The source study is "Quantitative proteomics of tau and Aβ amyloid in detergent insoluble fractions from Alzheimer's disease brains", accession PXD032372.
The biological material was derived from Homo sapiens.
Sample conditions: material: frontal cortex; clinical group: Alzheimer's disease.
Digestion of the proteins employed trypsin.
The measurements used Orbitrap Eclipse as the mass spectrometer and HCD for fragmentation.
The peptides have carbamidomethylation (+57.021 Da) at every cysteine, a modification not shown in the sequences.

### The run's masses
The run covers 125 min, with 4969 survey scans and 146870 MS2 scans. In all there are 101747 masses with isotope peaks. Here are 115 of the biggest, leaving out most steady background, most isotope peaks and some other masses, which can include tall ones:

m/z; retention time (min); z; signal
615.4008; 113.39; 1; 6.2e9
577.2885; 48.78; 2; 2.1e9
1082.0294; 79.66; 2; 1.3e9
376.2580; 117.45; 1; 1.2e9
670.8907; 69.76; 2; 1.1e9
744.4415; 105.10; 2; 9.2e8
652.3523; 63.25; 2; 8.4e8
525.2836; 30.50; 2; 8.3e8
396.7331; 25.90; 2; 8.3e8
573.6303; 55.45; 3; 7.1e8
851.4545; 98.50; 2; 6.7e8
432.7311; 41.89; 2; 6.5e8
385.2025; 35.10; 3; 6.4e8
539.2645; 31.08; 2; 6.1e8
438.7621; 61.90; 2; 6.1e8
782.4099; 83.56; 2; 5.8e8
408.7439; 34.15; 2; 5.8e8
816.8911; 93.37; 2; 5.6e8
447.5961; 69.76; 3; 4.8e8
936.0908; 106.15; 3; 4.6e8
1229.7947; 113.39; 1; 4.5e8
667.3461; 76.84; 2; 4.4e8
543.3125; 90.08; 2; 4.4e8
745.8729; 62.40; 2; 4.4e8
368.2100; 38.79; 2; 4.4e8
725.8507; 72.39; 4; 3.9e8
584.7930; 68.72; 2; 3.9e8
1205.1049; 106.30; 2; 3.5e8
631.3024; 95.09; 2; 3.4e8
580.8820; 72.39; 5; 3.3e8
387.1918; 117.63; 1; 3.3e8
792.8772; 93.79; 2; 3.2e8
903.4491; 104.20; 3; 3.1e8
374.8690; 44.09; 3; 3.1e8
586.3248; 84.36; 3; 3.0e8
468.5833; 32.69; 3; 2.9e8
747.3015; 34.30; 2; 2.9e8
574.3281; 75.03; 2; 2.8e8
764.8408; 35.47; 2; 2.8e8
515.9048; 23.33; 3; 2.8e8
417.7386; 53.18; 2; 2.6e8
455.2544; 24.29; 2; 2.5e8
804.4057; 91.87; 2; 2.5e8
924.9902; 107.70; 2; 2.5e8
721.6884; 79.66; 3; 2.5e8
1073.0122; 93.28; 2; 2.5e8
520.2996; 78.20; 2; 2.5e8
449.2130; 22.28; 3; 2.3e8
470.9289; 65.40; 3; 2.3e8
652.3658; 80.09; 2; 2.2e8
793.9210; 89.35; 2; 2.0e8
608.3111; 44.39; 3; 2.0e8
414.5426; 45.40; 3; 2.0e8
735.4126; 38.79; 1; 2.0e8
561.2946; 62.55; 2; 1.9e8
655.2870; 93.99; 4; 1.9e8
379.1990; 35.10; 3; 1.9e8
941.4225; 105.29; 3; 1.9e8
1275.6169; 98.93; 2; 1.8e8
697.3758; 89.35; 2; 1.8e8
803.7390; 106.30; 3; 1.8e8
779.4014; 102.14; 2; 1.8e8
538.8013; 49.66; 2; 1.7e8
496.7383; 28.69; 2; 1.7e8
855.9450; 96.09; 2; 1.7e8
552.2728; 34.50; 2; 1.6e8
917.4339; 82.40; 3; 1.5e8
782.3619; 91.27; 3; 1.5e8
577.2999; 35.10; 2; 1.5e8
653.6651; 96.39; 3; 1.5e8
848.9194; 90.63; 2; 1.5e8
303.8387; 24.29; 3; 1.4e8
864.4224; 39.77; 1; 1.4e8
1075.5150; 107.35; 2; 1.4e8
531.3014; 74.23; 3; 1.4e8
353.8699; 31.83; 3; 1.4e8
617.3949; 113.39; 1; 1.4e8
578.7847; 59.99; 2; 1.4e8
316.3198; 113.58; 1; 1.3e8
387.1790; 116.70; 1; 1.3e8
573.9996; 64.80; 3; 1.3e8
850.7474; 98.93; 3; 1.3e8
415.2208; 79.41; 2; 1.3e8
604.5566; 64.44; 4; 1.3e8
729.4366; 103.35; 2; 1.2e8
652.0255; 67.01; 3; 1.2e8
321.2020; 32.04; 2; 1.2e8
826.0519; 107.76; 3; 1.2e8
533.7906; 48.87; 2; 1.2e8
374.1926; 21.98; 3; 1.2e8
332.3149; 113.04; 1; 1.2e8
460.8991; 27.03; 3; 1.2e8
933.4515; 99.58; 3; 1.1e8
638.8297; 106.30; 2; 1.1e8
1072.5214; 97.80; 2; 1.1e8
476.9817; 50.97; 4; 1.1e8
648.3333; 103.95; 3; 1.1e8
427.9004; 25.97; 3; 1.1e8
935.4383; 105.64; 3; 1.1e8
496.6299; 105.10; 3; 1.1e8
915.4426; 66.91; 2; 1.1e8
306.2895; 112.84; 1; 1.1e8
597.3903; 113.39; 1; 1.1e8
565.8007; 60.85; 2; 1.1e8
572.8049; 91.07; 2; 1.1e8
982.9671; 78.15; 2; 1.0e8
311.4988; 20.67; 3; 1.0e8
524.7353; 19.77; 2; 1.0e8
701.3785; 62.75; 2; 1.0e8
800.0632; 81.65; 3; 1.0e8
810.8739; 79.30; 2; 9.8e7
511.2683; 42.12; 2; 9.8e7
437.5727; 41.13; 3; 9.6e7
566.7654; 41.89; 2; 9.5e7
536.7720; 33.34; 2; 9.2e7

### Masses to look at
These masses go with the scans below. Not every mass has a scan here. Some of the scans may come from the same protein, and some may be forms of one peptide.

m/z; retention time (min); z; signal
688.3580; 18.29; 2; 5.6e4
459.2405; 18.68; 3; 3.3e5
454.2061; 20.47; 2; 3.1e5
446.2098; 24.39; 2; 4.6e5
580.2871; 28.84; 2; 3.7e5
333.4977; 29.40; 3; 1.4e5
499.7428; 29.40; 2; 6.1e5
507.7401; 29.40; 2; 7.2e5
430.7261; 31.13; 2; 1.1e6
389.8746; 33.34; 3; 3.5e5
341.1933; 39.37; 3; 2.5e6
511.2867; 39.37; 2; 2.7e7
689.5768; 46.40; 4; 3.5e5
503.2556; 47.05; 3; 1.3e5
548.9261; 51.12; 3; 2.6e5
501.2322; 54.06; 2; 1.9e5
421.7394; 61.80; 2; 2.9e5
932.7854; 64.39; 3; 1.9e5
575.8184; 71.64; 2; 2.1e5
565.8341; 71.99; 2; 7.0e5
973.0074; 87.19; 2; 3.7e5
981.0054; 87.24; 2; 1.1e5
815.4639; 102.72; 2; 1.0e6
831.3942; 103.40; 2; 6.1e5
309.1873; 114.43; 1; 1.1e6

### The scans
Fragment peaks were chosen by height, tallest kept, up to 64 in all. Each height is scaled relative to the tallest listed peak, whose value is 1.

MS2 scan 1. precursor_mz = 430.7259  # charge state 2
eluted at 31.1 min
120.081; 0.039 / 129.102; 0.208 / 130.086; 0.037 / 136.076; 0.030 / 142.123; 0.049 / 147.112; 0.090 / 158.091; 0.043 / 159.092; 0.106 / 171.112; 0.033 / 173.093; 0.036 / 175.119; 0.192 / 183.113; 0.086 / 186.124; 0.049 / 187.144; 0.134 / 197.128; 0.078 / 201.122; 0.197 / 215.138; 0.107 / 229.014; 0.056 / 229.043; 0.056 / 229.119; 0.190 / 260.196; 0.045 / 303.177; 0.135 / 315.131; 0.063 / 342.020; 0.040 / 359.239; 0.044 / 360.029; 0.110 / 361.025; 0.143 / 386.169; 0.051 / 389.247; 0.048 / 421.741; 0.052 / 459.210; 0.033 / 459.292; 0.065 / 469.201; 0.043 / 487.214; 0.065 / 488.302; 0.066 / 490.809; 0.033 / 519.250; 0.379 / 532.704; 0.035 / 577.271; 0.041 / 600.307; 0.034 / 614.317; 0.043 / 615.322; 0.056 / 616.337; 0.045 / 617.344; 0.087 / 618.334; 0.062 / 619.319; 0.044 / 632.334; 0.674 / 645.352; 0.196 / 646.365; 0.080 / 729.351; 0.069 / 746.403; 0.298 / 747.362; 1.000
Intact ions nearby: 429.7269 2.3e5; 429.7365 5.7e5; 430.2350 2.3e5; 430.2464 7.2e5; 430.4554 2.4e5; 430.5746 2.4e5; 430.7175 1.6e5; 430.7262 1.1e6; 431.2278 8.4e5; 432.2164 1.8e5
Marked peaks:
175.119: y1 +R
303.177: y2 +Q
519.250: y4 +SE
632.334: y5 +L
747.362: y6 +D
229.119: b2 +ID
158.091: y1-NH3
729.351: y6-H2O
201.122: a2
Best match: IDLSEQR (prob. 0.98)

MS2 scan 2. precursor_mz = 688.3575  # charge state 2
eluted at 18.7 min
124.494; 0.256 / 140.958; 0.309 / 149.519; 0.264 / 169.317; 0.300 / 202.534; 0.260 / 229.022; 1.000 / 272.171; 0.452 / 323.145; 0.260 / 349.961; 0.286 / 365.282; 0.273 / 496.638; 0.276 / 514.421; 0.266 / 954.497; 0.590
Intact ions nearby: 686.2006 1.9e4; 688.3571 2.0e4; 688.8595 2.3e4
Marked peaks:
272.171: y2 +PR
954.497: y9
323.145: b3 +ANH
Best match: ANHVPKEEAGAPR (prob. 0.90)

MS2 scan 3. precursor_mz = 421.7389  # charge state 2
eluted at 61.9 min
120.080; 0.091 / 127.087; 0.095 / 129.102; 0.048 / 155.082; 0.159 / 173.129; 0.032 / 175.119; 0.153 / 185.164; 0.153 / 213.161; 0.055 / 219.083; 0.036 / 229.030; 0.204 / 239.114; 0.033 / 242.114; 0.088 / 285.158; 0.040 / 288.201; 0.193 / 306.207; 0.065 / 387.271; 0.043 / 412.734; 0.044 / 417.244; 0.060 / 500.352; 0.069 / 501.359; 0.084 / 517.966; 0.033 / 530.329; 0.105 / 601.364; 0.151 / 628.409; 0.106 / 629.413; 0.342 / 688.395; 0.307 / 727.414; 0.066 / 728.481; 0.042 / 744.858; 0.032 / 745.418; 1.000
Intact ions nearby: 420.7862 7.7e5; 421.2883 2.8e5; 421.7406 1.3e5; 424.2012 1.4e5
Marked peaks:
175.119: y1 +R
288.201: y2 +L
417.244: y3 +E
530.329: y4 +L
601.364: y5 +A
688.395: y6 +S
745.418: y7 +G
155.082: b2 +PG
242.114: b3 +S
727.414: y7-H2O
127.087: a2
412.734: precursor-H2O²⁺
Best match: PGSALELR (prob. 0.99)

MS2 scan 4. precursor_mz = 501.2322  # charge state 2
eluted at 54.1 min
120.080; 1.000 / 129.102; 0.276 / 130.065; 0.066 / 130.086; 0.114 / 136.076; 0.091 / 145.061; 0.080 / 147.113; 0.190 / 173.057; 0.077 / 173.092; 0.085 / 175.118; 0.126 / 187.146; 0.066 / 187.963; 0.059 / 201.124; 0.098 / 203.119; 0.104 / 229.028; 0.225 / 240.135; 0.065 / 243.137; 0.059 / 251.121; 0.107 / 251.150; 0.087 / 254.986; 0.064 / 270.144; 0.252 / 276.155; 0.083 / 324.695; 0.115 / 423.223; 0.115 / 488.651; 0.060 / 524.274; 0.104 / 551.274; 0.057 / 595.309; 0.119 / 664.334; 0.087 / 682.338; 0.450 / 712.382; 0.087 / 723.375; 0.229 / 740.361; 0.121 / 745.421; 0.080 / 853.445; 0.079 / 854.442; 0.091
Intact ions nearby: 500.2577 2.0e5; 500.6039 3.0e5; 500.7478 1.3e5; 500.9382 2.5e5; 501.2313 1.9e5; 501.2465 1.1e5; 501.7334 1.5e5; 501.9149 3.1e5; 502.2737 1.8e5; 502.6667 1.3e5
Marked peaks:
147.113: y1 +K
276.155: y2 +E
423.223: y3 +F
524.274: y4 +T
595.309: y5 +A
682.338: y6 +S
173.057: b2 +DG
129.102: y1-H2O
130.086: y1-NH3
664.334: y6-H2O
145.061: a2
173.092: AT internal
120.080: F immonium
Best match: DGFSATFEK (prob. 0.99)

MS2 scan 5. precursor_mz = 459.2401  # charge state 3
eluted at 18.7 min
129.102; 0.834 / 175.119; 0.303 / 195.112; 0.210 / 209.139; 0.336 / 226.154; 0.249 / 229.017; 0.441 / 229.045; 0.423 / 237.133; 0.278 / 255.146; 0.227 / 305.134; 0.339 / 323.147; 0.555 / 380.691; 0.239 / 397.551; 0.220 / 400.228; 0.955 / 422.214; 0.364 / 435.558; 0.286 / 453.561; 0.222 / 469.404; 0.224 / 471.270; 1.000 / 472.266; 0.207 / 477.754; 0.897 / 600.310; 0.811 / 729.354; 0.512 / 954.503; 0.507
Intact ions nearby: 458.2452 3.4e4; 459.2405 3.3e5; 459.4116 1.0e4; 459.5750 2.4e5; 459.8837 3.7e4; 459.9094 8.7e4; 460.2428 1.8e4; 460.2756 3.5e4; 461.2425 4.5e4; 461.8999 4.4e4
Marked peaks:
175.119: y1 +R
400.228: y4 +GAP
471.270: y5 +A
600.310: y6 +E
729.354: y7 +E
954.503: y9 +PK
477.754: y9²⁺
323.147: b3 +ANH
422.214: b4 +V
255.146: y2-NH3
305.134: b3-H2O
453.561: precursor-NH3³⁺
209.139: HV-CO internal
226.154: PK internal
237.133: HV internal
Best match: ANHVPKEEAGAPR (prob. 0.99)

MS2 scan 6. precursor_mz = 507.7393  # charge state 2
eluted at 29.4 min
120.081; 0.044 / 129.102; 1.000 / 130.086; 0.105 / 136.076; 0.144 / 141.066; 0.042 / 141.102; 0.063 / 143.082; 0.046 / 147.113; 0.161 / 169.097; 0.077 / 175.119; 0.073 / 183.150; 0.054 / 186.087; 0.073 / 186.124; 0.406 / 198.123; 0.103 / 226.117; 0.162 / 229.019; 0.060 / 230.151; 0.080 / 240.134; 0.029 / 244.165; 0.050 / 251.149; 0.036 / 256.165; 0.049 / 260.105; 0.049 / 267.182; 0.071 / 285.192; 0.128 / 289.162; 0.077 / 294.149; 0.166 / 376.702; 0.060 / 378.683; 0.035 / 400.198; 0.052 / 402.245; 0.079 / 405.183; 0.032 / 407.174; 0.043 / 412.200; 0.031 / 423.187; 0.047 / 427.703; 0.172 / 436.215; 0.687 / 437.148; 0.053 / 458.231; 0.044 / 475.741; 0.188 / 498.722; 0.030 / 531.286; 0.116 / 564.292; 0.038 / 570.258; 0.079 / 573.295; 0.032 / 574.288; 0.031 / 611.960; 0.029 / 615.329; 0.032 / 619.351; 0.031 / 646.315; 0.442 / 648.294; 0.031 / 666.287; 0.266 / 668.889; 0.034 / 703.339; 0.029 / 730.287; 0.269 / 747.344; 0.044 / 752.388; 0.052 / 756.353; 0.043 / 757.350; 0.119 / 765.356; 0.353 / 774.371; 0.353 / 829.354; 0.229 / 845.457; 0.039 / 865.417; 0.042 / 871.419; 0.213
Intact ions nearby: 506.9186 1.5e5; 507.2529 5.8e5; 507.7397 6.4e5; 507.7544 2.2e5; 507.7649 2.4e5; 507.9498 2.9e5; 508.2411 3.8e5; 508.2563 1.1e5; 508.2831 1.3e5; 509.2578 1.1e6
Marked peaks:
147.113: y1 +K
294.149: y2 +M[Oxidation]
423.187: y3 +E
570.258: y4 +F
730.287: y5 +C
829.354: y6 +V
186.124: b2 +GK
285.192: b3 +V
129.102: y1-H2O
130.086: y1-NH3
230.151: y2-CH4SO
405.183: y3-H2O
666.287: y5-CH4SO
765.356: y6-CH4SO
169.097: b2-NH3
267.182: b3-H2O
475.741: precursor-CH4SO²⁺
407.174: VCF internal
437.148: CFE internal
120.081: F immonium
Best match: GKVCFEM[Oxidation]K (prob. 0.99)
Likely also present: AAPQDELGGR (2+), giving b2 143.082, y1 175.119, b3 240.134, y3 289.162, y4 402.245, y5 531.286, y6 646.315, y7 774.371, y8 871.419

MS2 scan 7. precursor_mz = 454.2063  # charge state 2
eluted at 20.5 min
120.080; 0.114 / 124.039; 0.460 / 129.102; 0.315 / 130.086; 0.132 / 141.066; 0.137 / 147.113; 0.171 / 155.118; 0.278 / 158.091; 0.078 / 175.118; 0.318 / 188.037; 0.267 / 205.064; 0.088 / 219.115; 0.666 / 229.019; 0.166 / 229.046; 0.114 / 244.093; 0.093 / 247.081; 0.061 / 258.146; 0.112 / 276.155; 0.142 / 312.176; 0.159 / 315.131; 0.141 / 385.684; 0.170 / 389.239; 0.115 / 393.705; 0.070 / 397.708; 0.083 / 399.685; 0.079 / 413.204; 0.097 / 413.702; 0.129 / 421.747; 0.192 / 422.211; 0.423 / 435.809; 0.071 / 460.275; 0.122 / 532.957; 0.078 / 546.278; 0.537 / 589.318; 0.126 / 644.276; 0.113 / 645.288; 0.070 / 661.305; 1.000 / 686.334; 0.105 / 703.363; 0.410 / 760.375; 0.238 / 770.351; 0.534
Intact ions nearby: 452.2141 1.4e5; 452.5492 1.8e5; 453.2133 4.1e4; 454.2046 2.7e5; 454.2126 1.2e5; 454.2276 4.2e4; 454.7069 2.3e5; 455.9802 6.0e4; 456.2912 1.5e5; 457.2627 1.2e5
Marked peaks:
175.118: y1 +R
312.176: y2 +H
546.278: y4 +SF
661.305: y5 +D
760.375: y6 +V
158.091: y1-NH3
644.276: y5-NH3
219.115: a2
422.211: precursor-CH4SO²⁺
120.080: F immonium
Best match: M[Oxidation]VDSFHR (prob. 0.99)
Likely also present: GM[Oxidation]NEALEK (2+), giving y1 147.113, b2 205.064, y2 276.155, y3 389.239, y4 460.275, y5 589.318, y6 703.363

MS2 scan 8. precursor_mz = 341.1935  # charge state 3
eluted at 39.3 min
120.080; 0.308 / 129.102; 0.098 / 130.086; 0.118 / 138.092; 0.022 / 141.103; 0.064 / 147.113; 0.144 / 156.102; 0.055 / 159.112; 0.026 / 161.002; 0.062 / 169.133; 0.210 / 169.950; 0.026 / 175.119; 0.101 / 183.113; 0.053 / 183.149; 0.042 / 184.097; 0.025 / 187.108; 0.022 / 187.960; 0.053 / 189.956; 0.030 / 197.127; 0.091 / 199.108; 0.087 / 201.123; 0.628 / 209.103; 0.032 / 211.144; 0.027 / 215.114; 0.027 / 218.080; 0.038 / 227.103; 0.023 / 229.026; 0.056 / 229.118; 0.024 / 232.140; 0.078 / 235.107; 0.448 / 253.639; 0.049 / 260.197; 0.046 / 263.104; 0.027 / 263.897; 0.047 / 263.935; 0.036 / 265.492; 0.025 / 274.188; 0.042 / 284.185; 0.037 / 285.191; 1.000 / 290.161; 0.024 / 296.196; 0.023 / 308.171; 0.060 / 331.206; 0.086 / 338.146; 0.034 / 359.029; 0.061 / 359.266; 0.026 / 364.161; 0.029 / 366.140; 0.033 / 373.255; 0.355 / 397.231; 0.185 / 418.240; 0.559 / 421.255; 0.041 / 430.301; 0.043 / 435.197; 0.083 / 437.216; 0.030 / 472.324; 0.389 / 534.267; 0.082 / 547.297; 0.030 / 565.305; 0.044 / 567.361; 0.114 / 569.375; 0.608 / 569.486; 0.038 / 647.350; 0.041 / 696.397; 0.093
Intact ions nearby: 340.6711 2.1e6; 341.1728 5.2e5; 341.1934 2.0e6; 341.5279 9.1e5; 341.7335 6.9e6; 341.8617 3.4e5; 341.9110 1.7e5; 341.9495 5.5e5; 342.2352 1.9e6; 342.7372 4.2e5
Marked peaks:
147.113: y1 +K
260.197: y2 +L
359.266: y3 +V
430.301: y4 +A
567.361: y5 +H
284.185: y5²⁺
696.397: y6 +E
397.231: y7²⁺ +P
229.118: b2 +DL
129.102: y1-H2O
130.086: y1-NH3
201.123: a2
Best match: DLPEHAVLK (prob. 0.99)

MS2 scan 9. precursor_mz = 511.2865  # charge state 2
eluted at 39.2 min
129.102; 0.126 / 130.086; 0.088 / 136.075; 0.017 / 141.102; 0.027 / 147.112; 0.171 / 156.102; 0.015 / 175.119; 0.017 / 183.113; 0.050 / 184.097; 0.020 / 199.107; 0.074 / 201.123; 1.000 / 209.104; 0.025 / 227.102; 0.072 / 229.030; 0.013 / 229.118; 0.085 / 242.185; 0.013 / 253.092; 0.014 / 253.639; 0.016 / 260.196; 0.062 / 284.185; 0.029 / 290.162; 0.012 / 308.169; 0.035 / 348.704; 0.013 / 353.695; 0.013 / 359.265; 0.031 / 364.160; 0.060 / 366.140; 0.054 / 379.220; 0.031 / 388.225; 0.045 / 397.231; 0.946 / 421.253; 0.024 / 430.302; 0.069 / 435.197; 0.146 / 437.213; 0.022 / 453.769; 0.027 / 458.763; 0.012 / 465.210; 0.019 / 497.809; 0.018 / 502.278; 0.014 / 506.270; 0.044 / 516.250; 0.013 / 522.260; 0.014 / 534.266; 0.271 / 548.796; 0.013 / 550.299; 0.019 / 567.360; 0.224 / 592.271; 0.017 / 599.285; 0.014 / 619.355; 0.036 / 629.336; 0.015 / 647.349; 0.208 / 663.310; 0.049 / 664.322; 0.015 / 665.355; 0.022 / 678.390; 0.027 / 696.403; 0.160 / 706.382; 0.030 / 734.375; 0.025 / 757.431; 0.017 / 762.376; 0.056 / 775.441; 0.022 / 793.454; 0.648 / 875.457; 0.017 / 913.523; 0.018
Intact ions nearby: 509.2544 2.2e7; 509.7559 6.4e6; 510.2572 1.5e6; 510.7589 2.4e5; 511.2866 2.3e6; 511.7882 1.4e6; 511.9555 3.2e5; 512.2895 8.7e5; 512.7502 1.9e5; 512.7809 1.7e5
The same neutral mass as scan 8, in a different charge state and at about the same time. The peaks in common include that scan's y1, y2, y3, y4, y5, y5²⁺, y6 and y7²⁺.
Marked peaks:
147.112: y1 +K
260.196: y2 +L
359.265: y3 +V
430.302: y4 +A
567.360: y5 +H
284.185: y5²⁺
696.403: y6 +E
348.704: y6²⁺
793.454: y7 +P
397.231: y7²⁺
453.769: y8²⁺ +L
229.118: b2 +DL
592.271: b5 +PEH
663.310: b6 +A
762.376: b7 +V
875.457: b8 +L
129.102: y1-H2O
130.086: y1-NH3
242.185: y2-H2O
678.390: y6-H2O
775.441: y7-H2O
388.225: y7-H2O²⁺
201.123: a2
502.278: precursor-H2O²⁺
199.107: PE-CO internal
209.104: HA internal
227.102: PE internal
308.169: HAV internal
364.160: PEH internal
421.253: HAVL internal
435.197: PEHA internal
437.213: EHAV internal
534.266: PEHAV internal
647.349: PEHAVL internal
Best match: DLPEHAVLK (prob. 0.99)

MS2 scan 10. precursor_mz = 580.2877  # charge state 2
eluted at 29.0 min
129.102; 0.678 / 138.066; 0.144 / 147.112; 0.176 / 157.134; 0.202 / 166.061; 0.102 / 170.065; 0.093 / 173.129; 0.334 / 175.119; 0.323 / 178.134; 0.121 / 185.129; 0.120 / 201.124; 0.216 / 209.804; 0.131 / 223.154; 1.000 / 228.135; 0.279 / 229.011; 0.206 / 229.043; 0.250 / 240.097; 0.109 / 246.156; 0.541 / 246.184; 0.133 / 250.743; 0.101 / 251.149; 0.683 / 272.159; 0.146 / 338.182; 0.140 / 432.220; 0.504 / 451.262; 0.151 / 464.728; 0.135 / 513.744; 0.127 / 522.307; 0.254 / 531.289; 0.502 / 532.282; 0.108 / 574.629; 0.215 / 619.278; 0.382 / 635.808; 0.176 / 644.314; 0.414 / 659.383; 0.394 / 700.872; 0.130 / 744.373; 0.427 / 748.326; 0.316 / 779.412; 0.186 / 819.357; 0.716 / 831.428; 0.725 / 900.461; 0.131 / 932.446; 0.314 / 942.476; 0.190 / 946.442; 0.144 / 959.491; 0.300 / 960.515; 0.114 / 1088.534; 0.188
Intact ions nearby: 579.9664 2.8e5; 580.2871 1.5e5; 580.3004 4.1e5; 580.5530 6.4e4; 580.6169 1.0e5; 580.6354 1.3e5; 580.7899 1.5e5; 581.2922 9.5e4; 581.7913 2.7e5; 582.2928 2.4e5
Marked peaks:
175.119: y1 +R
619.278: y6
748.326: y7 +E
819.357: y8 +A
932.446: y9 +L
1088.534: y11 +GV
228.135: b3 +AGV
Best match: AGVLAEGDNASR (prob. 0.99)
Likely also present: HLSIAQEQGDKVGEAR (3+), giving y2 246.156, b2 251.149, b3 338.182, y4 432.220, b5 522.307, y5 531.289, y6 659.383, y8 831.428, y9 959.491

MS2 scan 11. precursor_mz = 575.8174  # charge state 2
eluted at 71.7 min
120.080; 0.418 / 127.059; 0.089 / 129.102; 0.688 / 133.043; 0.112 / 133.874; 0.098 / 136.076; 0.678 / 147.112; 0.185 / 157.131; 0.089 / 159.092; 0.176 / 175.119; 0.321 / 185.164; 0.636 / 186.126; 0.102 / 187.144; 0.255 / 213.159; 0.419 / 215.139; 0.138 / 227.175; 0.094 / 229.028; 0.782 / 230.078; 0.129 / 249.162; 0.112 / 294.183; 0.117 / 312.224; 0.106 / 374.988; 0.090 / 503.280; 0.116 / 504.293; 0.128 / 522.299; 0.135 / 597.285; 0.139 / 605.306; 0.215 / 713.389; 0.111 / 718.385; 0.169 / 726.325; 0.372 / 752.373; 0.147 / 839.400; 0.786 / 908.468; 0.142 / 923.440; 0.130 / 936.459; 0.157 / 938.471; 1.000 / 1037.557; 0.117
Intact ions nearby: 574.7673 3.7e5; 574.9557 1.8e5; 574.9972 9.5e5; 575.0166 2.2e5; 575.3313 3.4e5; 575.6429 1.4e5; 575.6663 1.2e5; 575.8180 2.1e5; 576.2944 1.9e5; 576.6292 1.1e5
Marked peaks:
175.119: y1 +R
597.285: y4 +CYV
726.325: y5 +E
839.400: y6 +L
938.471: y7 +V
1037.557: y8 +V
213.159: b2 +LV
312.224: b3 +V
185.164: a2
133.043: C(cam) immonium
136.076: Y immonium
Best match: LVVLECYVR (prob. 0.99)

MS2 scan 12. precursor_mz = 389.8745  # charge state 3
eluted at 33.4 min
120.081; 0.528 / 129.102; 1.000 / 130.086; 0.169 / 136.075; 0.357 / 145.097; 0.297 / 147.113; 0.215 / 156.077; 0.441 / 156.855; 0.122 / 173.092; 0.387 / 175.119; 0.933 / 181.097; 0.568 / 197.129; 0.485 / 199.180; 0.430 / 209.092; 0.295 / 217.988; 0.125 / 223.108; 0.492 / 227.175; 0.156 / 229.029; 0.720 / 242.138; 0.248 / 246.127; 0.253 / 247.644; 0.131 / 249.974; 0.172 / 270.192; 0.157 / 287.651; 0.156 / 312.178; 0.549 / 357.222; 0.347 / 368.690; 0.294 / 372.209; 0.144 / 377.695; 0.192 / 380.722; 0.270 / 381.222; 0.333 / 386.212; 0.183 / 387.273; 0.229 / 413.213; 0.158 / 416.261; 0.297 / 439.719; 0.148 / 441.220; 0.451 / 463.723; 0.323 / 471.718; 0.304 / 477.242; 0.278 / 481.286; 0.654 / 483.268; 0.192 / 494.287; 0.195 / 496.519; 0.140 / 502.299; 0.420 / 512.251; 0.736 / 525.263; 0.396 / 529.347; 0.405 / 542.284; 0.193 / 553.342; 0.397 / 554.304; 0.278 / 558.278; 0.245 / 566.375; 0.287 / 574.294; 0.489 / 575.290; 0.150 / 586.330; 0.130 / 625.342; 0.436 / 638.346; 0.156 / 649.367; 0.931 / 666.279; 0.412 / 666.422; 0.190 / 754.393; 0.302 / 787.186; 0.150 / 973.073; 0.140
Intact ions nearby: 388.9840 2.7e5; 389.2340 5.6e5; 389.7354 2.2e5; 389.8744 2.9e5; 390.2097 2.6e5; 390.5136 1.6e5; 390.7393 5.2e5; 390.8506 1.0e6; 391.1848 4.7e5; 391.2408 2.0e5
Marked peaks:
175.119: y1 +R
312.178: y2 +H
441.220: y3 +E
512.251: y4 +A
625.342: y5 +L
377.695: y6²⁺ +E
413.213: y7²⁺ +A
368.690: y6-H2O²⁺
525.263: b5-H2O
638.346: b6-H2O
Best match: QLTAELAEHR (prob. 0.99)

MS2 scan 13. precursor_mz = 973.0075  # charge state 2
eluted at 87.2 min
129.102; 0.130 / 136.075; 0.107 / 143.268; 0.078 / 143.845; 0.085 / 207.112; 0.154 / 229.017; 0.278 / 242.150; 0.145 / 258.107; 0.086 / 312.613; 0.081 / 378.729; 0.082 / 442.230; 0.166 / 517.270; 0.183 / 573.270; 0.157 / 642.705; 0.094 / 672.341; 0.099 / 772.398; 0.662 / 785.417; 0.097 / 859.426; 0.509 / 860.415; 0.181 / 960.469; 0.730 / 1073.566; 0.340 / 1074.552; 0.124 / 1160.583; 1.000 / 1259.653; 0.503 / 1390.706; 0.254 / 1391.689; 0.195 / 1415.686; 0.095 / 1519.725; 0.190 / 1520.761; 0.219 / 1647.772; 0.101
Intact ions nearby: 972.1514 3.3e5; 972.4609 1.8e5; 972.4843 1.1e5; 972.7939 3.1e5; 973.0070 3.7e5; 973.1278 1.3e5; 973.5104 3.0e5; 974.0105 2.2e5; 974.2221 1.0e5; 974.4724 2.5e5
Marked peaks:
517.270: y5
772.398: y8 +PSA
859.426: y9 +S
960.469: y10 +T
1073.566: y11 +L
1160.583: y12 +S
1259.653: y13 +V
1390.706: y14 +M
1519.725: y15 +E
1647.772: y16 +Q
785.417: b7
242.150: IQ internal
258.107: QE internal
442.230: AIQE internal
Best match: LAIQEMVSLTSPSAPASSR (prob. 0.99)

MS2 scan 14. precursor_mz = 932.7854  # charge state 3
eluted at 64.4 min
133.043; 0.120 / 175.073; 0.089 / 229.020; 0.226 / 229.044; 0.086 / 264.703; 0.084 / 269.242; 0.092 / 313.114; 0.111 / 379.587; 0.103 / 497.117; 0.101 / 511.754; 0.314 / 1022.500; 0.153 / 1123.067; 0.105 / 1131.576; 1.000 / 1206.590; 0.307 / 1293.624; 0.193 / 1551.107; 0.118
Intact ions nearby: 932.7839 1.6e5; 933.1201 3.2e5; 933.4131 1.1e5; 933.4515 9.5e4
Marked peaks:
1022.500: y10
511.754: y10²⁺
1206.590: y12 +PS
1293.624: y13 +S
1131.576: y23²⁺
175.073: b2 +SS
1123.067: y23-NH3²⁺
133.043: C(cam) immonium
Best match: SSCSLPPSLTTSTLASPSPPSSGHSTPR (prob. 0.60); else something else (prob. 0.40)

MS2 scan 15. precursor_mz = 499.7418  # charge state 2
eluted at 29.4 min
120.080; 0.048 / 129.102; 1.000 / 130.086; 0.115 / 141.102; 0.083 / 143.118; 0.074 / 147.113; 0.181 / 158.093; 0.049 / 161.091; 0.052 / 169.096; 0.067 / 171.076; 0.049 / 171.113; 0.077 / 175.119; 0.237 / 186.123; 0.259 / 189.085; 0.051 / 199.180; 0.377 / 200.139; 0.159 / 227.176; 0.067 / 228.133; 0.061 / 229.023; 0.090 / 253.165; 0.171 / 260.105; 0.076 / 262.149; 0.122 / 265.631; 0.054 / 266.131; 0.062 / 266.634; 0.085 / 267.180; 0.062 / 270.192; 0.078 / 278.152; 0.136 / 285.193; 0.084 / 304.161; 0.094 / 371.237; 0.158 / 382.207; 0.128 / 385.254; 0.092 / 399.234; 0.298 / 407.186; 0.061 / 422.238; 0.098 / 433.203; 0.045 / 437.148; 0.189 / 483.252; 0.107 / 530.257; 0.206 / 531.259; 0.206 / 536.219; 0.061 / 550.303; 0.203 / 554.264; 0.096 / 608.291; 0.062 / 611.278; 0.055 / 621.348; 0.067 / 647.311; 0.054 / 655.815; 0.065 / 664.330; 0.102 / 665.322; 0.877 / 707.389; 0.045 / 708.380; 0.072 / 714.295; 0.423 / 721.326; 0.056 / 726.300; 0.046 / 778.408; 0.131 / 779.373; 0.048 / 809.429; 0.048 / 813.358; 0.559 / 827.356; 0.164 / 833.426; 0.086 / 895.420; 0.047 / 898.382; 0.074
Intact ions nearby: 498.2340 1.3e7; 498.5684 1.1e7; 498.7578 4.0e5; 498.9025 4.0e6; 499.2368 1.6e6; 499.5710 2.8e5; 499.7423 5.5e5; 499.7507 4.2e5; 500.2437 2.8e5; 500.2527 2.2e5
Relative to scan 6, this peptide measures about 16.00 Da lighter. Shared peaks include scan 6's b2, b3 and y1. Moved by the same mass: scan 6's y2 to 278.152, y4 to 554.264, y5 to 714.295, y6 to 813.358.
Marked peaks:
147.113: y1 +K
278.152: y2 +M
554.264: y4 +FE
714.295: y5 +C
813.358: y6 +V
407.186: y6²⁺
186.123: b2 +GK
285.193: b3 +V
721.326: b6 +CFE
129.102: y1-H2O
130.086: y1-NH3
169.096: b2-NH3
267.180: b3-H2O
437.148: CFE internal
536.219: VCFE internal
120.080: F immonium
Best match: GKVCFEMK (prob. 0.99)

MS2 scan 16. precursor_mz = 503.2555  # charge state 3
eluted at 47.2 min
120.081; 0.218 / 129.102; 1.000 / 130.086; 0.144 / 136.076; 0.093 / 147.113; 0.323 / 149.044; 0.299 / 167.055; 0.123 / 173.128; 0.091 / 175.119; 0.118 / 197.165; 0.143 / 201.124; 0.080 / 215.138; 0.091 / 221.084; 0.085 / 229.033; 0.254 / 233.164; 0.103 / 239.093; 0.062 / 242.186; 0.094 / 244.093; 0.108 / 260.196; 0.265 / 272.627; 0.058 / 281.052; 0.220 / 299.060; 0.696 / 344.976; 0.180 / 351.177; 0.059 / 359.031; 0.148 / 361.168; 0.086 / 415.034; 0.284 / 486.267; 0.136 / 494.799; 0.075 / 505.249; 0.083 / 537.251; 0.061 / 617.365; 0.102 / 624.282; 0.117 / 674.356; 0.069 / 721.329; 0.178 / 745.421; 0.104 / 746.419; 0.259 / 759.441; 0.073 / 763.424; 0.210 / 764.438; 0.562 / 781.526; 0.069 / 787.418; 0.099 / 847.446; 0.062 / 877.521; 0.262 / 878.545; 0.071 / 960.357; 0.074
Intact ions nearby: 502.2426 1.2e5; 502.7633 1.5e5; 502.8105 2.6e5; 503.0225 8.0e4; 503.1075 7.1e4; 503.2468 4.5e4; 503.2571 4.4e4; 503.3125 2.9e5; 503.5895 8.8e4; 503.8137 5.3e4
Marked peaks:
175.119: y1 +R
537.251: y4 +CTT
624.282: y5 +S
721.329: y6 +P
361.168: y6²⁺
674.356: b5
787.418: b6 +L
486.267: b8²⁺ +PS
759.441: a6
120.081: F immonium
Best match: FCRPLLPSCTTR (prob. 0.90)

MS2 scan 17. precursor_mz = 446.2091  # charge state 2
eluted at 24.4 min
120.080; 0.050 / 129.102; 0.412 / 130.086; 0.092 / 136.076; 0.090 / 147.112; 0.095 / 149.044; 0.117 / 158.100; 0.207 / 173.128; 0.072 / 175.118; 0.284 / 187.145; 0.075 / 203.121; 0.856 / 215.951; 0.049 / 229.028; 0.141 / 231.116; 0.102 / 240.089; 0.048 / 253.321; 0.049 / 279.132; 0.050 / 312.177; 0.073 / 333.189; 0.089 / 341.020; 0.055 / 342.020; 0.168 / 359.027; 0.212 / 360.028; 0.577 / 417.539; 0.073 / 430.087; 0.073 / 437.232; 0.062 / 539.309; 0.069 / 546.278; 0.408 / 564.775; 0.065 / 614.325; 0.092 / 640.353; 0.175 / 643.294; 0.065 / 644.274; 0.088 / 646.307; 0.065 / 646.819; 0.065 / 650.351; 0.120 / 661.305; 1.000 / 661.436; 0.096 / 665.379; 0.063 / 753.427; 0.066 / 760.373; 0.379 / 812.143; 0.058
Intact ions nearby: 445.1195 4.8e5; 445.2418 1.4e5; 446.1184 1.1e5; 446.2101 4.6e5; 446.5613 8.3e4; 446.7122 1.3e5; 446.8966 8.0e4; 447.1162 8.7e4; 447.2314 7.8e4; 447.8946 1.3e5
Compared with scan 7, the neutral mass is about 15.99 Da lighter. Recurring here: scan 7's y1, y2, y4, y5 and y6.
Marked peaks:
175.118: y1 +R
312.177: y2 +H
546.278: y4 +SF
661.305: y5 +D
760.373: y6 +V
231.116: b2 +MV
643.294: y5-H2O
644.274: y5-NH3
203.121: a2
120.080: F immonium
Best match: MVDSFHR (prob. 0.99)

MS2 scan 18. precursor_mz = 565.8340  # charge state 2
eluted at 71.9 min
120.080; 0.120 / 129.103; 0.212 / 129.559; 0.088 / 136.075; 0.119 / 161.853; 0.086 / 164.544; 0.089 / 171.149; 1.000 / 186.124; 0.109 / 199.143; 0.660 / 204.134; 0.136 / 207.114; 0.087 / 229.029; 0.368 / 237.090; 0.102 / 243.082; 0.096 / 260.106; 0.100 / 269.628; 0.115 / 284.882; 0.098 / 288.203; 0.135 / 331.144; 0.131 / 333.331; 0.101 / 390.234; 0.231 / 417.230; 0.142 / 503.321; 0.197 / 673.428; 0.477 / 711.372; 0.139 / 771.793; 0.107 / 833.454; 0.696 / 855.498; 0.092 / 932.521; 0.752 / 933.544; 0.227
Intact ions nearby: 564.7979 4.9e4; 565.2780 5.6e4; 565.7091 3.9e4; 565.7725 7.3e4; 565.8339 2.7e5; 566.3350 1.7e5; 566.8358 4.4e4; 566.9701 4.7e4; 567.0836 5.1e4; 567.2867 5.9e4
Marked peaks:
204.134: y2 +GK
390.234: y4 +SV
503.321: y5 +L
673.428: y7 +GL
833.454: y8 +C
417.230: y8²⁺
932.521: y9 +V
199.143: b2 +VV
129.103: y1-H2O
186.124: y2-H2O
171.149: a2
260.106: VC internal
331.144: CGL internal
Best match: VVVCGLLSVGK (prob. 0.99)

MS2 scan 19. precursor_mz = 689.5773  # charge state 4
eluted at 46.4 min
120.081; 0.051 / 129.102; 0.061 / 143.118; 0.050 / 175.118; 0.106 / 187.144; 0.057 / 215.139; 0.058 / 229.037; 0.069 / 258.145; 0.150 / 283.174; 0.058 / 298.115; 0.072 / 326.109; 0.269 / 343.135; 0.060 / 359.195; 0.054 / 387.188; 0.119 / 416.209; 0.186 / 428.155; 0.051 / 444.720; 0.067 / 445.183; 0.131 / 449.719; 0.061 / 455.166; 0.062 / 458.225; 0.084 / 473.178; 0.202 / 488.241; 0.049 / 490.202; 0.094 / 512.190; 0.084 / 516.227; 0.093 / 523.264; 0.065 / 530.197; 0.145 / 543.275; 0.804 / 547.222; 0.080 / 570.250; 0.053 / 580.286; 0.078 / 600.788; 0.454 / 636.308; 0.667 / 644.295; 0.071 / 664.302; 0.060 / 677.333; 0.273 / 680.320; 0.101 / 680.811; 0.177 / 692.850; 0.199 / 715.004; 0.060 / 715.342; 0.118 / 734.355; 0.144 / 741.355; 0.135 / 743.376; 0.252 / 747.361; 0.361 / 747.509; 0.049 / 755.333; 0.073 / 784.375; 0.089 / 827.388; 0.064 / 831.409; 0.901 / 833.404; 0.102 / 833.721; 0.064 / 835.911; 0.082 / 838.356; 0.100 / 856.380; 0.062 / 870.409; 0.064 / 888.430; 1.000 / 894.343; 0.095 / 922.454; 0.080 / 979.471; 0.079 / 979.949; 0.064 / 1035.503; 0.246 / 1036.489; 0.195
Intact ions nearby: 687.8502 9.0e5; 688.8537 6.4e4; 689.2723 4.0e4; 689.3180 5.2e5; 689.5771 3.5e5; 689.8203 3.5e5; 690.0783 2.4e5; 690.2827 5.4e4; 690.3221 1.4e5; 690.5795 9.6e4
Marked peaks:
175.118: y1 +R
458.225: y9²⁺
543.275: y11²⁺ +GL
600.788: y12²⁺ +N[Deamidated]
636.308: y13²⁺ +A
692.850: y14²⁺ +L
743.376: y15²⁺ +T
835.911: y17²⁺ +GQ
979.471: y20²⁺ +DGD
715.004: y22³⁺ +GK
747.361: y23³⁺ +P
833.404: y25³⁺ +EE
258.145: b3 +SGL
387.188: b4 +E
516.227: b5 +E
734.355: y15-H2O²⁺
827.388: y17-NH3²⁺
359.195: a4
570.250: PGKDGD internal
715.342: y22³⁺ isotope
Best match: SGLEEPGKDGDGQTLAN[Deamidated]GLGPGGDSNRR (prob. 0.90)

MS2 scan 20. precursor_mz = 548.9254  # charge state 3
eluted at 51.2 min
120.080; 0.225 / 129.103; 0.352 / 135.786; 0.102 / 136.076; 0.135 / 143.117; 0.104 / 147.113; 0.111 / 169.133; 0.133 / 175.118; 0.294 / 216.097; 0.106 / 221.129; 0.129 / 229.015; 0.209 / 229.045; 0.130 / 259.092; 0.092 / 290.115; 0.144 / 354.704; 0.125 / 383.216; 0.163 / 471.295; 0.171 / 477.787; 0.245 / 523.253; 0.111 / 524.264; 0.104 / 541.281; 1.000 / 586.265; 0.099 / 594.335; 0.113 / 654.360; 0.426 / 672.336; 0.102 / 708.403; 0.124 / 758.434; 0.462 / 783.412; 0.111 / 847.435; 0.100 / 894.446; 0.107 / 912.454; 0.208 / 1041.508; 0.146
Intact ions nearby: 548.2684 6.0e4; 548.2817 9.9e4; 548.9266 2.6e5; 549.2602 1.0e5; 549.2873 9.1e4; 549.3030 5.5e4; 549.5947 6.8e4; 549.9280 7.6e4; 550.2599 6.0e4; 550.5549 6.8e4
Marked peaks:
175.118: y1 +R
383.216: y3 +AH
541.281: y5 +GT
654.360: y6 +L
783.412: y7 +E
912.454: y8 +E
1041.508: y9 +E
524.264: y5-NH3
894.446: y8-H2O
586.265: b5-H2O
216.097: SQ internal
259.092: EE internal
Best match: QM[Oxidation]SQLEEELGTAHR (prob. 0.99)

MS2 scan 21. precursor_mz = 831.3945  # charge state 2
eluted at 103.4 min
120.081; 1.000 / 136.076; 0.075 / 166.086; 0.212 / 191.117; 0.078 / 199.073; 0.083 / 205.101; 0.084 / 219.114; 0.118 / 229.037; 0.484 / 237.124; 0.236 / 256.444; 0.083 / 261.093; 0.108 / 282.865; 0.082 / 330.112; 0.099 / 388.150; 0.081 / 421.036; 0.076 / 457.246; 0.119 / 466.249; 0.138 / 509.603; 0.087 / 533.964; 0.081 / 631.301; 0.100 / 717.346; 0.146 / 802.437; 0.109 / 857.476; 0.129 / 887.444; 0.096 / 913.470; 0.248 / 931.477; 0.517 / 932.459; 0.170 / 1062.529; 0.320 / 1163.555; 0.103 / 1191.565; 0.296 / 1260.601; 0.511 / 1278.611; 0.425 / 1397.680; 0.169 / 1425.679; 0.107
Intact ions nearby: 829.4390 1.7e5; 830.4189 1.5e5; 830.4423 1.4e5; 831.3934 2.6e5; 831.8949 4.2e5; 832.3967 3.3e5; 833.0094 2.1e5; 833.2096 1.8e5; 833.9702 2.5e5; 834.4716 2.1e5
Marked peaks:
166.086: y1 +F
237.124: y2 +A
717.346: b7
931.477: b9 +LT
466.249: b9²⁺
1062.529: b10 +M
1191.565: b11 +E
1278.611: b12 +S
1425.679: b13 +F
219.114: y2-H2O
913.470: b9-H2O
457.246: b9-H2O²⁺
1260.601: b12-H2O
631.301: b12-NH3²⁺
1397.680: a13
261.093: ME internal
120.081: F immonium
Best match: DRLSASSLTMESFAF (prob. 0.99)

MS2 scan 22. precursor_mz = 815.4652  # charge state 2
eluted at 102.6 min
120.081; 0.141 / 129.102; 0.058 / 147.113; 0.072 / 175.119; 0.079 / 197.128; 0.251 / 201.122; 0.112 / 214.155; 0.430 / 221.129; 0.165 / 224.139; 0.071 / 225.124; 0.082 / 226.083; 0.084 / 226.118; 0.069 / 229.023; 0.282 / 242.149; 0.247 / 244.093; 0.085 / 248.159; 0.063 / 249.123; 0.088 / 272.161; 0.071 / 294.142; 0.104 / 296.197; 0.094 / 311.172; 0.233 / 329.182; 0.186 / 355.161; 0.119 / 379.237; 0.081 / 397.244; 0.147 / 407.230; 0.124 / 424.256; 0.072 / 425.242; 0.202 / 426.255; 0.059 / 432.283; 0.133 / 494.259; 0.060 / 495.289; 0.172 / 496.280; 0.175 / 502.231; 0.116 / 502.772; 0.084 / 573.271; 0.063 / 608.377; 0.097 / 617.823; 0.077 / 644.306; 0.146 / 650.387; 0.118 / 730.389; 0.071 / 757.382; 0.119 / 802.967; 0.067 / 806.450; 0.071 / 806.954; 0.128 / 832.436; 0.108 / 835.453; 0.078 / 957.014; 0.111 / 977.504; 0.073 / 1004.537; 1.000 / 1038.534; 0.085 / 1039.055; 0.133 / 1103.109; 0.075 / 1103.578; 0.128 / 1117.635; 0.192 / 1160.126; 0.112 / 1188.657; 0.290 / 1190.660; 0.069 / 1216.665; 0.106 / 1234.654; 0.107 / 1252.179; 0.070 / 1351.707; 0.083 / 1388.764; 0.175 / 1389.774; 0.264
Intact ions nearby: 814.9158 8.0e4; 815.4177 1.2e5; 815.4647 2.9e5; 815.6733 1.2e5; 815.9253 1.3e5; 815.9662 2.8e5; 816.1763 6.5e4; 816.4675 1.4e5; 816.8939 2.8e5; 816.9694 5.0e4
Marked peaks:
147.113: y1 +K
248.159: y2 +T
432.283: y4 +AL
650.387: y6 +FA
1004.537: y9 +PQE
502.772: y9²⁺
1117.635: y10 +L
1188.657: y11 +A
1388.764: y13 +SI
242.149: b2 +QL
329.182: b3 +S
129.102: y1-H2O
494.259: y9-NH3²⁺
224.139: b2-H2O
225.124: b2-NH3
311.172: b3-H2O
424.256: b4-H2O
425.242: b4-NH3
495.289: b5-H2O
496.280: b5-NH3
608.377: b6-H2O
214.155: a2
806.450: precursor-H2O²⁺
806.954: precursor-NH3²⁺
201.122: LS internal
226.118: PQ internal
272.161: SIA internal
355.161: PQE internal
502.231: PQEF internal
644.306: PQEFAA internal
120.081: F immonium
1389.774: y13 isotope
Best match: QLSIALPQEFAALTK (prob. 0.99)

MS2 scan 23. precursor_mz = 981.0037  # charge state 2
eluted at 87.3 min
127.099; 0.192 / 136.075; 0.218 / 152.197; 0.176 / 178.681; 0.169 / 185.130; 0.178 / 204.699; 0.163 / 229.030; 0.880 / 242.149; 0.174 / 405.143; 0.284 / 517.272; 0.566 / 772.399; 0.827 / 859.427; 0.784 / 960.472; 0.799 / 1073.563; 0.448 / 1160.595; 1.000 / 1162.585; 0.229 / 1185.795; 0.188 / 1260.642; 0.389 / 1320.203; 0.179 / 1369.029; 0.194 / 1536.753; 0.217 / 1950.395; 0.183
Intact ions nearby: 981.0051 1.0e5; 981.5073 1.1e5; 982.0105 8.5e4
Against scan 13, this peptide measures about 15.99 Da heavier. Shared peaks include scan 13's y5, y8, y9, y10, y11 and y12.
Marked peaks:
517.272: y5
772.399: y8 +PSA
859.427: y9 +S
960.472: y10 +T
1073.563: y11 +L
1160.595: y12 +S
185.130: b2 +LA
242.149: IQ internal
405.143: QEM[Oxidation] internal
Best match: LAIQEM[Oxidation]VSLTSPSAPASSR (prob. 0.90)

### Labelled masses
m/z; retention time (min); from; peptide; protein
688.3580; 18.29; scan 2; ANHVPKEEAGAPR; PPFIA3
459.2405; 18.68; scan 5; ANHVPKEEAGAPR; PPFIA3
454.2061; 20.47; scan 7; M[Oxidation]VDSFHR; PPFIA3 (or a close relative)
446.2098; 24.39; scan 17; MVDSFHR; PPFIA3 (or a close relative)
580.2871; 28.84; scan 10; AGVLAEGDNASR; PSD2
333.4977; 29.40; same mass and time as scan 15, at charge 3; GKVCFEMK; HNRNPU
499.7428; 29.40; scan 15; GKVCFEMK; HNRNPU
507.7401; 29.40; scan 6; GKVCFEM[Oxidation]K; HNRNPU
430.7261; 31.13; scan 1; IDLSEQR; NKIRAS1
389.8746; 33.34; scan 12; QLTAELAEHR; PSD2
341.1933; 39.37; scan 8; DLPEHAVLK; HNRNPU
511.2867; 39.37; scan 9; DLPEHAVLK; HNRNPU
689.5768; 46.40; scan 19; SGLEEPGKDGDGQTLAN[Deamidated]GLGPGGDSNRR; PPFIA3
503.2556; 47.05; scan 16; FCRPLLPSCTTR; PSD2
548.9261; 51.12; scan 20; QM[Oxidation]SQLEEELGTAHR; PPFIA3
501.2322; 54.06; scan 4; DGFSATFEK; PSD2
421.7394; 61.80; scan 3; PGSALELR; PPFIA3
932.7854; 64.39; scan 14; SSCSLPPSLTTSTLASPSPPSSGHSTPR (uncertain); PPFIA3, if the peptide is right
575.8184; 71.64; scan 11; LVVLECYVR; SPRED2
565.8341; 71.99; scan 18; VVVCGLLSVGK; NKIRAS1
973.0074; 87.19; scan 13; LAIQEMVSLTSPSAPASSR; PPFIA3
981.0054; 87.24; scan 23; LAIQEM[Oxidation]VSLTSPSAPASSR; PPFIA3
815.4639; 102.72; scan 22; QLSIALPQEFAALTK; PPFIA3
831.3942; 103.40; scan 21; DRLSASSLTMESFAF; HNRNPU
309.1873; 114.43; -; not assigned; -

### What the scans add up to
- Scans 1 and 18: 2 peptides of NF-kappa-B inhibitor-interacting Ras-like protein 1 (NKIRAS1, Q9NYS0). These scans cover residues 7-17 and 122-128 of its 192 residues.
- Scans 2, 3, 5, 7, 13, 17, 19, 20, 22 and 23: 7 peptides of Liprin-alpha-3 (PPFIA3, O75145). These scans cover residues 73-87, 207-234, 262-275, 510-517, 692-704, 896-914 and 998-1004 of its 1194 residues. 1 of the peptides could also come from a close relative. Scan 14 may belong here too.
- Scans 4, 10, 12 and 16: 4 peptides of PH and SEC7 domain-containing protein 2 (PSD2, Q9BQI7). These scans cover residues 101-112, 135-143, 642-653 and 669-678 of its 771 residues.
- Scans 6, 8, 9, 15 and 21: 3 peptides of Heterogeneous nuclear ribonucleoprotein U (HNRNPU, Q00839). These scans cover residues 304-318, 332-339 and 627-635 of its 825 residues.